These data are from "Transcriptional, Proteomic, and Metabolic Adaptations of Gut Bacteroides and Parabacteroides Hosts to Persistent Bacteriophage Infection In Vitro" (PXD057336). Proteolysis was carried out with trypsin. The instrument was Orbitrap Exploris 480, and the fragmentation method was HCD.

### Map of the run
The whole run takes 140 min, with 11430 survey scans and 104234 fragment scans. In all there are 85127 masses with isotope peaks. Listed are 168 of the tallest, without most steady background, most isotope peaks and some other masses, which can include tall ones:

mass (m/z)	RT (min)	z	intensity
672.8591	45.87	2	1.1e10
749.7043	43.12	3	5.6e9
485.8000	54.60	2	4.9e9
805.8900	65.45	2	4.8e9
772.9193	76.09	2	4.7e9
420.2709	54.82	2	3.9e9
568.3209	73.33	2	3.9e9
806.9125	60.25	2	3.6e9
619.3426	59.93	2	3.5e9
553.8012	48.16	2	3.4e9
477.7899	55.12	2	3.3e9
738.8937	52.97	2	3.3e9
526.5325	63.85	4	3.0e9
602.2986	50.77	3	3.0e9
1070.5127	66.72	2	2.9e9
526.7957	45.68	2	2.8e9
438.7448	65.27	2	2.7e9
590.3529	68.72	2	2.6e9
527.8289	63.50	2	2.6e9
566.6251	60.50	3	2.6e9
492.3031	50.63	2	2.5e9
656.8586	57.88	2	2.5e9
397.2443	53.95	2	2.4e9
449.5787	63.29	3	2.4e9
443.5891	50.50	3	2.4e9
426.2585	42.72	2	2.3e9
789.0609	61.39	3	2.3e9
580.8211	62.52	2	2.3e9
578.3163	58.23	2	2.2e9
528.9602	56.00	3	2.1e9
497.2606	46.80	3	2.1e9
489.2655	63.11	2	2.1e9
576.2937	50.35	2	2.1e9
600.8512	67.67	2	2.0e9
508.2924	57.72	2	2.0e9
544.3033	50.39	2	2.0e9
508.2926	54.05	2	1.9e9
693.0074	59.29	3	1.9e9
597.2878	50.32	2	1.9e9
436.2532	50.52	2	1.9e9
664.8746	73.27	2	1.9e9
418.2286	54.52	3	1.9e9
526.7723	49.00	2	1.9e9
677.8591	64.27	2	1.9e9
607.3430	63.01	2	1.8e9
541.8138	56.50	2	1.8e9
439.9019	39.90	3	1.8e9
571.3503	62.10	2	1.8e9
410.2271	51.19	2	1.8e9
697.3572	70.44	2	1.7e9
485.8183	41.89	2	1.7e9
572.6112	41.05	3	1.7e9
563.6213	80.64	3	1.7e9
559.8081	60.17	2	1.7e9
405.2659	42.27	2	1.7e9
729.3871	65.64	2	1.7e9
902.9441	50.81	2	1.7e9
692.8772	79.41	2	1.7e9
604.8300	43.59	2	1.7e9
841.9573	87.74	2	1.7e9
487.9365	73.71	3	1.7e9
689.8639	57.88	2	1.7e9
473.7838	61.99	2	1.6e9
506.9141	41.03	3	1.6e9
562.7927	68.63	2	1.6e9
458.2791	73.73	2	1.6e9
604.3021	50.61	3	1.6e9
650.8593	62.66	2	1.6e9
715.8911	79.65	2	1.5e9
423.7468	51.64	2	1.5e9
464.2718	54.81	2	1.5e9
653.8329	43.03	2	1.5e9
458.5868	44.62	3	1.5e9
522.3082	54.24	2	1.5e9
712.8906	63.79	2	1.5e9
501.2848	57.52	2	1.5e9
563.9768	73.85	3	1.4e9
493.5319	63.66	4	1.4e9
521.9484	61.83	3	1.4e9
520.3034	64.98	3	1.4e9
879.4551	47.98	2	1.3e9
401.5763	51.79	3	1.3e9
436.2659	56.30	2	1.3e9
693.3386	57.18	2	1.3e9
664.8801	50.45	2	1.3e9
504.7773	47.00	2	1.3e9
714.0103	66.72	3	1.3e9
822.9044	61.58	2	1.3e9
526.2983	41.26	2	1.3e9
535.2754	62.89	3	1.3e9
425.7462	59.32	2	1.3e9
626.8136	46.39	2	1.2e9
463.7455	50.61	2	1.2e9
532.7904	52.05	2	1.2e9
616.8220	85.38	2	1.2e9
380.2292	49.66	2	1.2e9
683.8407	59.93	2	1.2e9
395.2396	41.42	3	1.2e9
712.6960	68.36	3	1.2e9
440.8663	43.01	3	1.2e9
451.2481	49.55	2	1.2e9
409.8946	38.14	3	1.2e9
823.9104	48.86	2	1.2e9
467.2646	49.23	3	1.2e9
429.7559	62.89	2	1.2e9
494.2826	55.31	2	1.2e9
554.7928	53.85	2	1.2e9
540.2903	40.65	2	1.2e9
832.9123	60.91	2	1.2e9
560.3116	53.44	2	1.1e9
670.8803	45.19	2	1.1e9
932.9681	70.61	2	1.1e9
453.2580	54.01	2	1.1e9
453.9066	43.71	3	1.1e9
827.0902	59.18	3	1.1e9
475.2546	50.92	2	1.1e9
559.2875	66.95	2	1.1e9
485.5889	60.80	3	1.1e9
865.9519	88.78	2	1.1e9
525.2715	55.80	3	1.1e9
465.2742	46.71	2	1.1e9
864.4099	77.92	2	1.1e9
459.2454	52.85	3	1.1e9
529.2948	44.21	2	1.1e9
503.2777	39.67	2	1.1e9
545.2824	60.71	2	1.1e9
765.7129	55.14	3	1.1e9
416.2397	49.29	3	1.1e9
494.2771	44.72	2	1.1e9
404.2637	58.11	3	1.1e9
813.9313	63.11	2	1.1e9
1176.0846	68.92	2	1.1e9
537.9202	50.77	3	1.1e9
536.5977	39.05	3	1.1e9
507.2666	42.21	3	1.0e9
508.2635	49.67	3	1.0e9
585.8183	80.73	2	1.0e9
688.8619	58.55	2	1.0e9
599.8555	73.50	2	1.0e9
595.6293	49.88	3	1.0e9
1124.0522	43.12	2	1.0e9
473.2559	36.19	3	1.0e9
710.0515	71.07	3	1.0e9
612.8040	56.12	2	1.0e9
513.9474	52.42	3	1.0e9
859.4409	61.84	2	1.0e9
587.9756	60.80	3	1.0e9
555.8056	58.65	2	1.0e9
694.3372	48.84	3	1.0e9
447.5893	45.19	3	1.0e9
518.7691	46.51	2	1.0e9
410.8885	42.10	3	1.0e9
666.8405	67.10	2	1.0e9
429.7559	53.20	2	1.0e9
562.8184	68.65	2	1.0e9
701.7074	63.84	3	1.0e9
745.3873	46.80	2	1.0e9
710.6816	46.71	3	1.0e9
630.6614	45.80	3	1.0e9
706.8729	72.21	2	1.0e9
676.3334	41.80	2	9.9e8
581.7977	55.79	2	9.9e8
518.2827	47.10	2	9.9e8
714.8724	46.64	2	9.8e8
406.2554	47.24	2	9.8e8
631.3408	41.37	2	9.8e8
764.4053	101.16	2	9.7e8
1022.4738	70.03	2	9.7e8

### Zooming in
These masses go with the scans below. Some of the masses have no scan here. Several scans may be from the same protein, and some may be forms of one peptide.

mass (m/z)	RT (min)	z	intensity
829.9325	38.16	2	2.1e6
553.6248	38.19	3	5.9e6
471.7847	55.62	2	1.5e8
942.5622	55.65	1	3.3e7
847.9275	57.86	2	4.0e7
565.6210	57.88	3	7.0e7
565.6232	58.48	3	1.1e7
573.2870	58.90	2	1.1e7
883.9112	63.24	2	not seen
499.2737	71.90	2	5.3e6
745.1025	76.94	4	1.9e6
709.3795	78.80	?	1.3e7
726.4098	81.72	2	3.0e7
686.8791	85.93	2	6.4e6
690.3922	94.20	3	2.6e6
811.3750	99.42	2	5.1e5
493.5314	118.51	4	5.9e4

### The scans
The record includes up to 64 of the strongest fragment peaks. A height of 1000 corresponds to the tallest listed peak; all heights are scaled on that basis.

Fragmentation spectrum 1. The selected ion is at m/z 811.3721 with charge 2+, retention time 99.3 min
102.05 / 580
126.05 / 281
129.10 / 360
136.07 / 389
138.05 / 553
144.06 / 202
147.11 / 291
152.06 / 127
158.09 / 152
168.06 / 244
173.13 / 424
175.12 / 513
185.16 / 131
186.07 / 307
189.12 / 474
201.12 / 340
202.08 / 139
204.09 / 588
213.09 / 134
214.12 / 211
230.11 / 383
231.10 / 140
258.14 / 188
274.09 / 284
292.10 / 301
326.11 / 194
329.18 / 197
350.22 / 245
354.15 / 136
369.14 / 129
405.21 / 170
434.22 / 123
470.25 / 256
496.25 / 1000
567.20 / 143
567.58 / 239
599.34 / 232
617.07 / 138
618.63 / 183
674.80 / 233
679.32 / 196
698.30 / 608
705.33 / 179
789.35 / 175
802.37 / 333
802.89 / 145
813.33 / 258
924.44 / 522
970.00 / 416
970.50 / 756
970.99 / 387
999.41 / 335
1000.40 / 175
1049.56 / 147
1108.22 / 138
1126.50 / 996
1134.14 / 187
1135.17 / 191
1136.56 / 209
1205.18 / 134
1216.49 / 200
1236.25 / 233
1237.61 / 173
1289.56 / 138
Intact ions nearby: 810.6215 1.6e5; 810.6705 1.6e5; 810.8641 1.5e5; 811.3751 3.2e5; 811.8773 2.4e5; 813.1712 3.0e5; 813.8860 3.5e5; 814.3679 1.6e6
Candidate peptides:
#1 C[Pyro-carbamidomethyl]LPLRWDSDYTGR - 70%
Source protein: RagB/SusD family nutrient uptake outer membrane protein (DWX27_19865, A0AAQ0LJS6, Bacteroides intestinalis), if the peptide is right
Peak annotations:
m/z 496.25: y4
m/z 1126.50: b9
m/z 698.30: y6
m/z 924.44: b7
m/z 175.12: y1
m/z 136.07: imm. Y
m/z 999.41: y8
m/z 802.37: precursor-H2O++
m/z 813.33: y7
m/z 674.80: y11-NH3++
m/z 405.21: b6++
m/z 158.09: y1-NH3
m/z 1289.56: b10
m/z 354.15: b3

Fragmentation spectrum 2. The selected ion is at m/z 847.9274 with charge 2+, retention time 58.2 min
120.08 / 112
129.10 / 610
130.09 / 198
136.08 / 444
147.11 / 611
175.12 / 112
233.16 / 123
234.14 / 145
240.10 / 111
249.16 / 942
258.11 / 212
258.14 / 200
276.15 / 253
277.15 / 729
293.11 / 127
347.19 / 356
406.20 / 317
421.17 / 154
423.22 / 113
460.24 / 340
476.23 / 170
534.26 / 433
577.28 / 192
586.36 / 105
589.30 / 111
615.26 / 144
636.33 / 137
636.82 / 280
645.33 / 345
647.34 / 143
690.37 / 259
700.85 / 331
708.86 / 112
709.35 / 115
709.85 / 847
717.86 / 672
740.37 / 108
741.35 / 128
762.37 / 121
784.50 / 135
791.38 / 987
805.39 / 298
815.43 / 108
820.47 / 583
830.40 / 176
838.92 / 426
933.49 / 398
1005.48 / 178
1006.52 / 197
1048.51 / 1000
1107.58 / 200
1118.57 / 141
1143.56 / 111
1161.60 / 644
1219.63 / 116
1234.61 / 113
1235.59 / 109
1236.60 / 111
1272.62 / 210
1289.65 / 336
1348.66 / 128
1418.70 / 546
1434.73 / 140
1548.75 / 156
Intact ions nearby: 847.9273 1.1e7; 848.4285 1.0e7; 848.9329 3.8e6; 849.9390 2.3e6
Candidate peptides:
#1 IYEQIDKDLTEAEK - 99%
Source protein: RagB/SusD family nutrient uptake outer membrane protein (DWX27_19865, A0AAQ0LJS6, Bacteroides intestinalis)
Peak annotations:
m/z 1048.51: y9
m/z 791.38: y13++
m/z 249.16: a2
m/z 709.85: y12++
m/z 277.15: b2
m/z 1161.60: y10
m/z 147.11: y1
m/z 129.10: y1-H2O
m/z 1418.70: y12
m/z 136.08: imm. Y
m/z 534.26: b4
m/z 838.92: precursor-H2O++
m/z 933.49: y8
m/z 347.19: y3
m/z 645.33: y11++
m/z 1289.65: y11
m/z 700.85: y12-H2O++
m/z 406.20: b3
m/z 805.39: y7
m/z 636.82: y11-NH3++
m/z 690.37: y6
m/z 276.15: y2
m/z 258.11: internal-EQ
m/z 1272.62: y11-NH3
m/z 258.14: y2-H2O
m/z 130.09: y1-NH3
m/z 577.28: y5
m/z 1005.48: b8
m/z 476.23: y4
m/z 1548.75: b13
m/z 421.17: internal-YEQ
m/z 647.34: b5
m/z 1118.57: b9
m/z 636.33: y11-H2O++
m/z 1348.66: b11
m/z 293.11: internal-YE
m/z 762.37: b6
m/z 240.10: internal-EQ-H2O

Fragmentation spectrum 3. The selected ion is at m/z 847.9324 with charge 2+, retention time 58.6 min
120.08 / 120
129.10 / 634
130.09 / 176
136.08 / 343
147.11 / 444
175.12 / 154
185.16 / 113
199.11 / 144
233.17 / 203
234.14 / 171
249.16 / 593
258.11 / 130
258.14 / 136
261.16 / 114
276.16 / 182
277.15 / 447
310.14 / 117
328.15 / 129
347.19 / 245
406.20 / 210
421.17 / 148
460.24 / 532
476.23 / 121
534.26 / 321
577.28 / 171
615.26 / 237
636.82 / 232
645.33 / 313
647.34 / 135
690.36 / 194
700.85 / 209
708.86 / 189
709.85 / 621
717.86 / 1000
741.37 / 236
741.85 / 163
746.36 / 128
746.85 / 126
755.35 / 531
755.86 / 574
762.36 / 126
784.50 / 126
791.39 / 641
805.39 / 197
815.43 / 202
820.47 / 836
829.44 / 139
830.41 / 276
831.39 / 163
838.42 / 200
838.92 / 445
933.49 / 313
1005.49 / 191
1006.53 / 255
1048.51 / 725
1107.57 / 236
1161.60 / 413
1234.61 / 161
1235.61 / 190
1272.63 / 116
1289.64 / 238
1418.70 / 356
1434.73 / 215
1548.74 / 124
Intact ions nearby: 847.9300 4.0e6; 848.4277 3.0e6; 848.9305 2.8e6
The same precursor as scan 2 and at about the same time. Shared peaks include that scan's y7, y8, y9, y10, y11++, y12, y12++ and y13++.
Candidate peptides:
#1 IYEQIDKDLTEAEK - 90%
Source protein: RagB/SusD family nutrient uptake outer membrane protein (DWX27_19865, A0AAQ0LJS6, Bacteroides intestinalis)
Peak annotations:
m/z 1048.51: y9
m/z 791.39: y13++
m/z 129.10: y1-H2O
m/z 709.85: y12++
m/z 249.16: a2
m/z 277.15: b2
m/z 838.92: precursor-H2O++
m/z 147.11: y1
m/z 1161.60: y10
m/z 1418.70: y12
m/z 136.08: imm. Y
m/z 534.26: b4
m/z 933.49: y8
m/z 645.33: y11++
m/z 347.19: y3
m/z 636.82: y11-NH3++
m/z 406.20: b3
m/z 700.85: y12-H2O++
m/z 805.39: y7
m/z 690.36: y6
m/z 1005.49: b8
m/z 276.16: y2
m/z 130.09: y1-NH3
m/z 577.28: y5
m/z 421.17: internal-YEQ
m/z 258.14: y2-H2O
m/z 647.34: b5
m/z 258.11: internal-EQ
m/z 762.36: b6
m/z 1548.74: b13
m/z 476.23: y4
m/z 1272.63: y11-NH3

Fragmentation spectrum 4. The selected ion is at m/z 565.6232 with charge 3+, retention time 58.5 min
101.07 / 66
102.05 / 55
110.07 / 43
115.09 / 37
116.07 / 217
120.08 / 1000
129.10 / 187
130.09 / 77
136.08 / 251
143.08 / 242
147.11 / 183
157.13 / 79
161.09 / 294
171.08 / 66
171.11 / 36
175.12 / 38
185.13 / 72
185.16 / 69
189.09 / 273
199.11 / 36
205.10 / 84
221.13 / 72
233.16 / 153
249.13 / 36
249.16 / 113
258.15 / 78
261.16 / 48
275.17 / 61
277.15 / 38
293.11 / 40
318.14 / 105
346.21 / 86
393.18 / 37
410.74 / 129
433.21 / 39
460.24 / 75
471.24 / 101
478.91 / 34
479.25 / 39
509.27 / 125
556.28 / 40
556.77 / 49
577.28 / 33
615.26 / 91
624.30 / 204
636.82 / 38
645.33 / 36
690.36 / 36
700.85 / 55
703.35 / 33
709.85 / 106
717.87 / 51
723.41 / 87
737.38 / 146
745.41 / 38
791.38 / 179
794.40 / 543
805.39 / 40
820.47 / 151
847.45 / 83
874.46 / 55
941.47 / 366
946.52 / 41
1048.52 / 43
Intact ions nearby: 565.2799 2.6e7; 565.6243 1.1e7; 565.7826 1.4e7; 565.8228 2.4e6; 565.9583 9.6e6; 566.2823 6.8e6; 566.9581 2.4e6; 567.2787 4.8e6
Same neutral mass as scan 3, at another charge and at about the same time. Recurring here: that scan's y1, y5, y6, y7, y9, y11++, y12++ and y13++.
Candidate peptides:
#1 IYEQIDKDLTEAEK - 99%
Source protein: RagB/SusD family nutrient uptake outer membrane protein (DWX27_19865, A0AAQ0LJS6, Bacteroides intestinalis)
Peak annotations:
m/z 136.08: imm. Y
m/z 129.10: y1-H2O
m/z 147.11: y1
m/z 791.38: y13++
m/z 249.16: a2
m/z 709.85: y12++
m/z 258.15: y2-H2O
m/z 130.09: y1-NH3
m/z 101.07: imm. Q
m/z 102.05: imm. E
m/z 700.85: y12-H2O++
m/z 1048.52: y9
m/z 805.39: y7
m/z 636.82: y11-NH3++
m/z 277.15: b2
m/z 690.36: y6
m/z 645.33: y11++
m/z 577.28: y5
Likely co-fragmented peptide: STFGLDYAQK [z=2] - b2 189.09, y2 275.17, y3 346.21, b4 393.18, y4 509.27, y5 624.30, y6 737.38, y7 794.40, y8 941.47

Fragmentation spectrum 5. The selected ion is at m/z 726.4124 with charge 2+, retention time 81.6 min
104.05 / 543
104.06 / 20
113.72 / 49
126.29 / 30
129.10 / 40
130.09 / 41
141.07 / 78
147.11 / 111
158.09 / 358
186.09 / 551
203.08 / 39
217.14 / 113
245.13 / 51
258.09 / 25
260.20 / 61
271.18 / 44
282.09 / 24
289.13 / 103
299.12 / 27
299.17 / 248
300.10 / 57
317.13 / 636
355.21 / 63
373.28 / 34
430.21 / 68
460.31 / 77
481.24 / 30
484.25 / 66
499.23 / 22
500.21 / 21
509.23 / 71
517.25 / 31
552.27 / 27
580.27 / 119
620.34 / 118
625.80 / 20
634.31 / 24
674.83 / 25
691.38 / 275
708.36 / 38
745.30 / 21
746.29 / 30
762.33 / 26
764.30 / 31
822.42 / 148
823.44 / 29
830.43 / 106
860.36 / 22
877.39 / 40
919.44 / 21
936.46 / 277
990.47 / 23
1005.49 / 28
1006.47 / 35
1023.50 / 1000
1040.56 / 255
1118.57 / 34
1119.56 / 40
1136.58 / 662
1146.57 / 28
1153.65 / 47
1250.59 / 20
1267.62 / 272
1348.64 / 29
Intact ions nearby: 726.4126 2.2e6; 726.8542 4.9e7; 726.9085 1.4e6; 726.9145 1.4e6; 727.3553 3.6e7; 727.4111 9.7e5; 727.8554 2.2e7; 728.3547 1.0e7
Candidate peptides:
#1 NALLPLPQTEIDK - 90%
Source protein: RagB/SusD family nutrient uptake outer membrane protein (DWX27_19865, A0AAQ0LJS6, Bacteroides intestinalis)
Peak annotations:
m/z 186.09: b2
m/z 158.09: a2
m/z 1040.56: y9
m/z 299.17: b3
m/z 147.11: y1
m/z 830.43: y7
m/z 1153.65: y10
m/z 271.18: a3
m/z 130.09: y1-NH3
m/z 129.10: y1-H2O
Likely co-fragmented peptide: NAMLSNMAC[Carbamidomethyl]SLIK [z=2] - y2 260.20, b3 317.13, y3 373.28, b4 430.21, y4 460.31, y5 620.34, y6 691.38, b7 762.33, y7 822.42, y8 936.46, y9 1023.50, y10 1136.58, y11 1267.62

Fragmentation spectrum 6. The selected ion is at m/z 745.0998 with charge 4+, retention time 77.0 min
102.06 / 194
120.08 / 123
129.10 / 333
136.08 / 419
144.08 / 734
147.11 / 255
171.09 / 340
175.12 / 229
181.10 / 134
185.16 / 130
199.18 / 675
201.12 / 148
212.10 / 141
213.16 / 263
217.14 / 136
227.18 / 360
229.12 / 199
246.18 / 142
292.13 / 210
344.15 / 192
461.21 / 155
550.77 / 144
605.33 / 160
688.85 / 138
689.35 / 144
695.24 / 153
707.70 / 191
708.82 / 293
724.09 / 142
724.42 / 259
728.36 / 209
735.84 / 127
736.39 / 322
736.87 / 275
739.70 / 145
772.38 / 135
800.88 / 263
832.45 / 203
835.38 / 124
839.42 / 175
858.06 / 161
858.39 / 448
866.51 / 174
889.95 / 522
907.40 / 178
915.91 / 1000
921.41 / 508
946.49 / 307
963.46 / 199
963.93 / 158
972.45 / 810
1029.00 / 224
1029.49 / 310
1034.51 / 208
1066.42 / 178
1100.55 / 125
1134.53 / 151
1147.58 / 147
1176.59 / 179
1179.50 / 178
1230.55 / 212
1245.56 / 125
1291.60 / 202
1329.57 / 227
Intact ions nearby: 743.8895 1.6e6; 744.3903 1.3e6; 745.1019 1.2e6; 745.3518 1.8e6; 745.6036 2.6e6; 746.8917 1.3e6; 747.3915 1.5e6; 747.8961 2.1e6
Candidate peptides:
#1 IIYQC[Carbamidomethyl]NEILDDIANSDHKDDTESIR - 99%
Source protein: RagB/SusD family nutrient uptake outer membrane protein (DWX27_19865, A0AAQ0LJS6, Bacteroides intestinalis)
Peak annotations:
m/z 915.91: y16++
m/z 972.45: y17++
m/z 199.18: a2
m/z 921.41: b7
m/z 858.39: y15++
m/z 136.08: imm. Y
m/z 227.18: b2
m/z 1029.49: y18++ isotope
m/z 708.82: y12++
m/z 800.88: y14++
m/z 175.12: y1
m/z 1029.00: y18++
m/z 1230.55: y21++
m/z 292.13: internal-YQ
m/z 1034.51: b8
m/z 229.12: internal-LD
m/z 102.06: imm. E
m/z 344.15: internal-LDD
m/z 907.40: y16-NH3++
m/z 605.33: y5
m/z 963.93: y17-NH3++
m/z 201.12: internal-SI
m/z 1147.58: b9
m/z 550.77: y9++
m/z 835.38: y7

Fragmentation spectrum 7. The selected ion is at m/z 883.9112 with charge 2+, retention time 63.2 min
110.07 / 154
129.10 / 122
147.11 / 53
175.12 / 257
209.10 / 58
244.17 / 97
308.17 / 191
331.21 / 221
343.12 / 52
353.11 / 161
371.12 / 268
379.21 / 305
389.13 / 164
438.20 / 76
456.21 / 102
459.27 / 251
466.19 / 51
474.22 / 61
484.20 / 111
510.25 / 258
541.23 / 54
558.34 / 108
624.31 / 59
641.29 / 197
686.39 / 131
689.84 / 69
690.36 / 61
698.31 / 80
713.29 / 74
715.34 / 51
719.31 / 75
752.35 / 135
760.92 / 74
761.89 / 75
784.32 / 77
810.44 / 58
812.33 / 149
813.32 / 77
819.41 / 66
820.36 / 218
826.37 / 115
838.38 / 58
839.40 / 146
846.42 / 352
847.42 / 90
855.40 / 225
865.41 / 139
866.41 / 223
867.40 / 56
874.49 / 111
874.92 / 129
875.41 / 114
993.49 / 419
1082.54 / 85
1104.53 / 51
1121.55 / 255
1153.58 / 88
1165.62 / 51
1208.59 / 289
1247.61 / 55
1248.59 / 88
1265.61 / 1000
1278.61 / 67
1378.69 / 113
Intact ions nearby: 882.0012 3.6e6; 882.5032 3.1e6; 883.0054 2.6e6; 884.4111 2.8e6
Candidate peptides:
#1 EDGSIGSQFC[Carbamidomethyl]QVQGVR - 99%
Source protein: RagB/SusD family nutrient uptake outer membrane protein (DWX27_19865, A0AAQ0LJS6, Bacteroides intestinalis)
Peak annotations:
m/z 1265.61: y11
m/z 993.49: y8
m/z 846.42: y7
m/z 1208.59: y10
m/z 371.12: b4-H2O
m/z 175.12: y1
m/z 1121.55: y9
m/z 459.27: y4
m/z 331.21: y3
m/z 389.13: b4
m/z 686.39: y6
m/z 1378.69: y12
m/z 484.20: b5-H2O
m/z 558.34: y5
m/z 1248.59: y11-NH3
m/z 689.84: y12++
m/z 624.31: y11-H2O++
m/z 541.23: b6-H2O
m/z 1104.53: y9-NH3

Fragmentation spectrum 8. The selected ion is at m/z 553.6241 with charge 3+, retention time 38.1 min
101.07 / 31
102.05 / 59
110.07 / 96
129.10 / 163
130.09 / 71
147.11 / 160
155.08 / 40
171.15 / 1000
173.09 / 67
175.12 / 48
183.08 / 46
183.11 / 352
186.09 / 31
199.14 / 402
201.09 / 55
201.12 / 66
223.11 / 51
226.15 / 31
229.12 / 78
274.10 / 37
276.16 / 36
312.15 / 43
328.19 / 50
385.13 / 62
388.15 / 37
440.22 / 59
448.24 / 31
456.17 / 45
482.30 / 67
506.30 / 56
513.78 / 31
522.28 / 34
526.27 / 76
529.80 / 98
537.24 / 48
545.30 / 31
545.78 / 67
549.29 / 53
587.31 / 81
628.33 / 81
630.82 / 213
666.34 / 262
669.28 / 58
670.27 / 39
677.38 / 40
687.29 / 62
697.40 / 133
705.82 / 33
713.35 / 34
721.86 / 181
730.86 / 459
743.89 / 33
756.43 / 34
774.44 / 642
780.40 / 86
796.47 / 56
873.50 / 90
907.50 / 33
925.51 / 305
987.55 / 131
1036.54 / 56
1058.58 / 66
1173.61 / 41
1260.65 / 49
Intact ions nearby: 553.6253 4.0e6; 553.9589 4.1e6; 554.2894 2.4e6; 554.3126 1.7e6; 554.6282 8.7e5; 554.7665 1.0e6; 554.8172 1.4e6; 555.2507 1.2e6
Candidate peptides:
#1 VVEASDANVPKTTAEK - 99%
Source protein: RagB/SusD family nutrient uptake outer membrane protein (DWX27_19865, A0AAQ0LJS6, Bacteroides intestinalis)
Peak annotations:
m/z 171.15: a2
m/z 774.44: y7
m/z 730.86: y14++
m/z 199.14: b2
m/z 666.34: y13++
m/z 630.82: y12++
m/z 721.86: y14-H2O++
m/z 129.10: y1-H2O
m/z 147.11: y1
m/z 987.55: y9
m/z 529.80: y10++
m/z 873.50: y8
m/z 780.40: y15++
m/z 587.31: y11++
m/z 628.33: internal-PKTTAE
m/z 229.12: internal-VE
m/z 130.09: y1-NH3
m/z 173.09: internal-TA
m/z 1058.58: y10
m/z 201.12: internal-VE-CO
m/z 102.05: imm. E
m/z 201.09: internal-EA
m/z 549.29: y5
m/z 328.19: b3
m/z 1260.65: y12
m/z 1173.61: y11
m/z 155.08: internal-TA-H2O
m/z 274.10: internal-ASD
m/z 388.15: internal-SDAN
m/z 276.16: y2
m/z 448.24: y4
m/z 186.09: internal-AN
m/z 226.15: internal-PK

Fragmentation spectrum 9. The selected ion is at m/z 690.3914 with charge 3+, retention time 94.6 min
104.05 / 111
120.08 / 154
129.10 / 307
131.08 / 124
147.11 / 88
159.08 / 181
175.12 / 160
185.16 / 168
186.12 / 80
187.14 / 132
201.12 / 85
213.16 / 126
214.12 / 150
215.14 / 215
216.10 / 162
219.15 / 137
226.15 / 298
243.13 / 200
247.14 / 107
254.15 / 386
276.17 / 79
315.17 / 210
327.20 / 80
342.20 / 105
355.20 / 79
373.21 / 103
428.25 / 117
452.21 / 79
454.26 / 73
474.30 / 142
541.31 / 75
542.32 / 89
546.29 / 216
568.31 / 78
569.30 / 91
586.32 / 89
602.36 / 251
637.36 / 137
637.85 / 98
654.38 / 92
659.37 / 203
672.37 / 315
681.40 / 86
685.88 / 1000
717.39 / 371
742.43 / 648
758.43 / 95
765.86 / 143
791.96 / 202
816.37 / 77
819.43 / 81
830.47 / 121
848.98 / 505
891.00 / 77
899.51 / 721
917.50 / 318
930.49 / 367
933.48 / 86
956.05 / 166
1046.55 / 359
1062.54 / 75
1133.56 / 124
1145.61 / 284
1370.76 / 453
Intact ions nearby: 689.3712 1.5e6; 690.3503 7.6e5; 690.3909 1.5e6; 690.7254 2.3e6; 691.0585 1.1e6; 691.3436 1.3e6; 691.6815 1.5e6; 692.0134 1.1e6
Candidate peptides:
#1 GTLTNVLPKVESLDQSVLR - 99%
Source protein: RagB/SusD family nutrient uptake outer membrane protein (DWX27_19865, A0AAQ0LJS6, Bacteroides intestinalis)
Peak annotations:
m/z 685.88: y12++
m/z 899.51: y16++
m/z 742.43: y13++
m/z 848.98: y15++
m/z 1370.76: y12
m/z 254.15: b3-H2O
m/z 717.39: y6
m/z 1046.55: y9
m/z 917.50: y8
m/z 226.15: internal-PK
m/z 1145.61: y10
m/z 602.36: y5
m/z 215.14: internal-TL
m/z 315.17: internal-TNV
m/z 791.96: y14++
m/z 159.08: b2
m/z 185.16: internal-VL-CO
m/z 956.05: y17++
m/z 216.10: internal-TN
m/z 175.12: y1
m/z 214.12: internal-NV
m/z 474.30: y4
m/z 637.36: y11++
m/z 187.14: internal-TL-CO
m/z 213.16: internal-VL
m/z 131.08: a2
m/z 830.47: y7
m/z 428.25: internal-LTNV
m/z 373.21: b4
m/z 654.38: internal-PKVESL
m/z 569.30: b6-NH3
m/z 586.32: b6
m/z 681.40: b7-H2O
m/z 201.12: internal-SL
m/z 327.20: internal-NVL
m/z 186.12: internal-NV-CO
m/z 355.20: b4-H2O
m/z 568.31: b6-H2O
m/z 454.26: b9-NH3++
Likely co-fragmented peptide: LEVVTPEENMGDVIGDLNK [z=3] - y1 147.11, b2 243.13, b3 342.20, b5 542.32, y5 546.29, y6 659.37, y9 930.49

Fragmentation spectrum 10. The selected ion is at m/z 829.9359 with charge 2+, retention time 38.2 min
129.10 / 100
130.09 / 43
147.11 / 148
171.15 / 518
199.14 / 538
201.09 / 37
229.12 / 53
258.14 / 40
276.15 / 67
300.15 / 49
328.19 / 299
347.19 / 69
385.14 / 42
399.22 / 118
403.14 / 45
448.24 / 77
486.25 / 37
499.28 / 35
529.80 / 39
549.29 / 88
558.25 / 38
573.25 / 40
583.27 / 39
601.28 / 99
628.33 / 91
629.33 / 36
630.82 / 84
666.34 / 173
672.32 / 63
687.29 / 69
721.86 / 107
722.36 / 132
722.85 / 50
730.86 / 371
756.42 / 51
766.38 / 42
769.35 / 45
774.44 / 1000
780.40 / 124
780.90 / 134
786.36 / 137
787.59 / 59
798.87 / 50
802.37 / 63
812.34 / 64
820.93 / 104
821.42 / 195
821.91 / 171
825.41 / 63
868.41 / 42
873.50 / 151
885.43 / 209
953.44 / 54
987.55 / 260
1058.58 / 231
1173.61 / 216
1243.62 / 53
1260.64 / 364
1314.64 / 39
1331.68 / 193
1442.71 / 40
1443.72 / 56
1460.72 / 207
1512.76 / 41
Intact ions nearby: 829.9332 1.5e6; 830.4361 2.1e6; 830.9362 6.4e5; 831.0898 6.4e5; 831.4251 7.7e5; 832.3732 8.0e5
The same neutral mass as scan 8, at another charge and at about the same time. The peaks in common include that scan's y10, y10++, y11, y12, y12++, y13++, y14++ and y15++.
Candidate peptides:
#1 VVEASDANVPKTTAEK - 99%
Source protein: RagB/SusD family nutrient uptake outer membrane protein (DWX27_19865, A0AAQ0LJS6, Bacteroides intestinalis)
Peak annotations:
m/z 774.44: y7
m/z 199.14: b2
m/z 171.15: a2
m/z 730.86: y14++
m/z 1260.64: y12
m/z 328.19: b3
m/z 987.55: y9
m/z 1058.58: y10
m/z 1173.61: y11
m/z 885.43: b9
m/z 1460.72: y14
m/z 821.42: precursor-NH3++
m/z 1331.68: y13
m/z 666.34: y13++
m/z 873.50: y8
m/z 147.11: y1
m/z 786.36: b8
m/z 780.90: y15++ isotope
m/z 722.36: y14-NH3++
m/z 780.40: y15++
m/z 399.22: b4
m/z 721.86: y14-H2O++
m/z 820.93: precursor-H2O++
m/z 129.10: y1-H2O
m/z 601.28: b6
m/z 628.33: internal-PKTTAE
m/z 549.29: y5
m/z 630.82: y12++
m/z 448.24: y4
m/z 347.19: y3
m/z 276.15: y2
m/z 672.32: b7
m/z 229.12: internal-VE
m/z 1243.62: y12-NH3
m/z 756.42: y7-H2O
m/z 300.15: internal-VEA
m/z 403.14: internal-EASD
m/z 130.09: y1-NH3
m/z 1512.76: b15
m/z 1442.71: y14-H2O
m/z 258.14: y2-H2O
m/z 1314.64: y13-NH3
m/z 583.27: b6-H2O
m/z 529.80: y10++
m/z 486.25: b5
m/z 201.09: internal-EA
m/z 499.28: internal-PKTTA

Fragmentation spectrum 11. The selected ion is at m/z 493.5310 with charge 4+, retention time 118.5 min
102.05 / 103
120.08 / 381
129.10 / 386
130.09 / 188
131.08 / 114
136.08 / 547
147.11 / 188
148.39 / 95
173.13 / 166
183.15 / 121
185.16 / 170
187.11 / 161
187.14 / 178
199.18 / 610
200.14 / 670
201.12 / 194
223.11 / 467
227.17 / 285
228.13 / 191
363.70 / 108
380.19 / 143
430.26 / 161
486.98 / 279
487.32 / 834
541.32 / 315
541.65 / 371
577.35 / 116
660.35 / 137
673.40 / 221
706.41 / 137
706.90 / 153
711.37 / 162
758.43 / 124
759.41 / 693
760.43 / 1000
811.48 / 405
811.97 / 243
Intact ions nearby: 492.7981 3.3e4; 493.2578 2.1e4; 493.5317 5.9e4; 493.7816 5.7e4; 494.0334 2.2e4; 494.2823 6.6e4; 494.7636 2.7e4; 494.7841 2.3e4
Candidate peptides: none found

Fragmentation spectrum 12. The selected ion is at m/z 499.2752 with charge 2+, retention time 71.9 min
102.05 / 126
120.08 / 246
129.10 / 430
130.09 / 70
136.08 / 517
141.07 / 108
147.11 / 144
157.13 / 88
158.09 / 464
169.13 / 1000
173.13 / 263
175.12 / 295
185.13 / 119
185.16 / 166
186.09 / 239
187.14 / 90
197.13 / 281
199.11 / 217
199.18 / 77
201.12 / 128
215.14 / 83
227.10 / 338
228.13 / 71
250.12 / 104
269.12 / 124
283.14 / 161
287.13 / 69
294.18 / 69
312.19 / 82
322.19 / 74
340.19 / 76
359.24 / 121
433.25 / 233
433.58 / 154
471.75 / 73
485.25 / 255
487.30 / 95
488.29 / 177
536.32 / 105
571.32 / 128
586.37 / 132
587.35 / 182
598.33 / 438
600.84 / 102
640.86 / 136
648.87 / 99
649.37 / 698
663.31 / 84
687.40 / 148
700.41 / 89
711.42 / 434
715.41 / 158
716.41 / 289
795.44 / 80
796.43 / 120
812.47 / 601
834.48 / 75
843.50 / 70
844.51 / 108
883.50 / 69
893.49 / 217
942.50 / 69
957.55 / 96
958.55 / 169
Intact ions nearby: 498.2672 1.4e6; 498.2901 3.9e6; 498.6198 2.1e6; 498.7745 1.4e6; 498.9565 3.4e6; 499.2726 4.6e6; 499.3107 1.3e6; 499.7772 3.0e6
Candidate peptides:
#1 NATLLYFR - 99%
Source protein: RagB/SusD family nutrient uptake outer membrane protein (DWX27_19865, A0AAQ0LJS6, Bacteroides intestinalis)
Peak annotations:
m/z 812.47: y6
m/z 136.08: imm. Y
m/z 158.09: a2
m/z 598.33: y4
m/z 711.42: y5
m/z 175.12: y1
m/z 485.25: y3
m/z 120.08: imm. F
m/z 186.09: b2
m/z 433.25: y7-H2O++
m/z 269.12: b3-H2O
m/z 795.44: y6-NH3
m/z 322.19: y2
m/z 287.13: b3
m/z 883.50: y7

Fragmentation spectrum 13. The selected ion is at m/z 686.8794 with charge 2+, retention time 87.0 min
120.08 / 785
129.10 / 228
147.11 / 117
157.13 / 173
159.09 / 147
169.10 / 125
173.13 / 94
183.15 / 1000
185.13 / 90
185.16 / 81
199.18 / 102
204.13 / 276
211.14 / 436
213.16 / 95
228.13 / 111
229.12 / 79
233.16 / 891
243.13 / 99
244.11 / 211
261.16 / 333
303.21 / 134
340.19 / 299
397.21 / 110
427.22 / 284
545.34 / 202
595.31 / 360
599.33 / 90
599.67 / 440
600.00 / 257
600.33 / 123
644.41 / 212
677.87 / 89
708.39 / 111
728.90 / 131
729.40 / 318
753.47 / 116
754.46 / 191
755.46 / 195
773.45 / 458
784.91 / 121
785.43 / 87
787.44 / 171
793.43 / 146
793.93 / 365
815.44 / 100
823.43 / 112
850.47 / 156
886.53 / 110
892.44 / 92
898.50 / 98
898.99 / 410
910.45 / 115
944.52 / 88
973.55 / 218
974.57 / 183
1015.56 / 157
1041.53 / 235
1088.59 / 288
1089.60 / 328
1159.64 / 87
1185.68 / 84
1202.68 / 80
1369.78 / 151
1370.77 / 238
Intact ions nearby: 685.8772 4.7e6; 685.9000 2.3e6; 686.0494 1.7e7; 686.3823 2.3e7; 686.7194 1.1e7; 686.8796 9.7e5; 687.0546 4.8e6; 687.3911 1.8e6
Candidate peptides: none found

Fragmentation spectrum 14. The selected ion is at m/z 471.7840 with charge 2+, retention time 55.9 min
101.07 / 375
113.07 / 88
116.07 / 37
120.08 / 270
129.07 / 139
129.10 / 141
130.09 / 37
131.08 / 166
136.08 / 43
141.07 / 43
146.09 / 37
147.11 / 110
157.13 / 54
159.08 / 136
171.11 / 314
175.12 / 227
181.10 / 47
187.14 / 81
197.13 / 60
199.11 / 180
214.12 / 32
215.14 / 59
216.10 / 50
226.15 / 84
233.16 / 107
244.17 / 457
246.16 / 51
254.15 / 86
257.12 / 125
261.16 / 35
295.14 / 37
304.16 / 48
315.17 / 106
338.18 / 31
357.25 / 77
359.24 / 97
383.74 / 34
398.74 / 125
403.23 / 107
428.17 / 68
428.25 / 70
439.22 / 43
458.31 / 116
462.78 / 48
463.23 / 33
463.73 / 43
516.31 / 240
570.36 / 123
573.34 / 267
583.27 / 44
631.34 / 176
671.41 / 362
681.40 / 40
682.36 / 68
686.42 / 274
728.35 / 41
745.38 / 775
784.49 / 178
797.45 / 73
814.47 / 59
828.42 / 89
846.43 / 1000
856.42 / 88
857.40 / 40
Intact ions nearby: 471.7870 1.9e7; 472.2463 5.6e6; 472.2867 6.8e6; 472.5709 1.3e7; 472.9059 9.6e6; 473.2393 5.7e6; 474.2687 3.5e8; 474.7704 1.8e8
Candidate peptides:
#1 GTLTNVLPK - 99%
Source protein: RagB/SusD family nutrient uptake outer membrane protein (DWX27_19865, A0AAQ0LJS6, Bacteroides intestinalis)
Peak annotations:
m/z 244.17: y2
m/z 671.41: y6
m/z 784.49: y7
m/z 131.08: a2
m/z 129.10: y1-H2O
m/z 159.08: b2
m/z 570.36: y5
m/z 147.11: y1
m/z 315.17: internal-TNV
m/z 254.15: b3-H2O
m/z 226.15: y2-H2O
m/z 357.25: y3
m/z 428.25: internal-LTNV
m/z 462.78: precursor-H2O++
m/z 141.07: b2-H2O
m/z 681.40: b7-H2O
m/z 130.09: y1-NH3
m/z 383.74: y7-H2O++
Likely co-fragmented peptide: GAQLDVLAR [z=2] - b2 129.07, y1 175.12, y2 246.16, b3 257.12, y3 359.24, y4 458.31, y5 573.34, y6 686.42, y7 814.47

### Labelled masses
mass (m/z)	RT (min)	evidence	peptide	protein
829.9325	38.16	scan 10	VVEASDANVPKTTAEK	RagB/SusD family nutrient uptake outer membrane protein (A0AAQ0LJS6)
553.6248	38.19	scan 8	VVEASDANVPKTTAEK	RagB/SusD family nutrient uptake outer membrane protein (A0AAQ0LJS6)
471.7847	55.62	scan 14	GTLTNVLPK	RagB/SusD family nutrient uptake outer membrane protein (A0AAQ0LJS6)
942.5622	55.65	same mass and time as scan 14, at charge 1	GTLTNVLPK	RagB/SusD family nutrient uptake outer membrane protein (A0AAQ0LJS6)
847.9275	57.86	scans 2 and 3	IYEQIDKDLTEAEK	RagB/SusD family nutrient uptake outer membrane protein (A0AAQ0LJS6)
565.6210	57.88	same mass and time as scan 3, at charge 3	IYEQIDKDLTEAEK	RagB/SusD family nutrient uptake outer membrane protein (A0AAQ0LJS6)
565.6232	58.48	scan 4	IYEQIDKDLTEAEK	RagB/SusD family nutrient uptake outer membrane protein (A0AAQ0LJS6)
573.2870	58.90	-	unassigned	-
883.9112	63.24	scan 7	EDGSIGSQFC[Carbamidomethyl]QVQGVR	RagB/SusD family nutrient uptake outer membrane protein (A0AAQ0LJS6)
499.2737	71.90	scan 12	NATLLYFR	RagB/SusD family nutrient uptake outer membrane protein (A0AAQ0LJS6)
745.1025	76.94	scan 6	IIYQC[Carbamidomethyl]NEILDDIANSDHKDDTESIR	RagB/SusD family nutrient uptake outer membrane protein (A0AAQ0LJS6)
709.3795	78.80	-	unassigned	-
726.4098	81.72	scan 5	NALLPLPQTEIDK	RagB/SusD family nutrient uptake outer membrane protein (A0AAQ0LJS6)
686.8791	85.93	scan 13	unassigned	-
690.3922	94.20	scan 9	GTLTNVLPKVESLDQSVLR	RagB/SusD family nutrient uptake outer membrane protein (A0AAQ0LJS6)
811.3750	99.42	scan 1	C[Pyro-carbamidomethyl]LPLRWDSDYTGR (uncertain)	RagB/SusD family nutrient uptake outer membrane protein (A0AAQ0LJS6), if the peptide is right
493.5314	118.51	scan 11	unassigned	-

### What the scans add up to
- Scans 2, 3, 4, 5, 6, 7, 8, 9, 10, 12 and 14: 8 peptides of RagB/SusD family nutrient uptake outer membrane protein (DWX27_19865, A0AAQ0LJS6, Bacteroides intestinalis). These scans cover residues 115-139, 169-198, 281-296, 326-333, 423-441 and 483-495 of its 506 residues. Scan 1 may belong here too.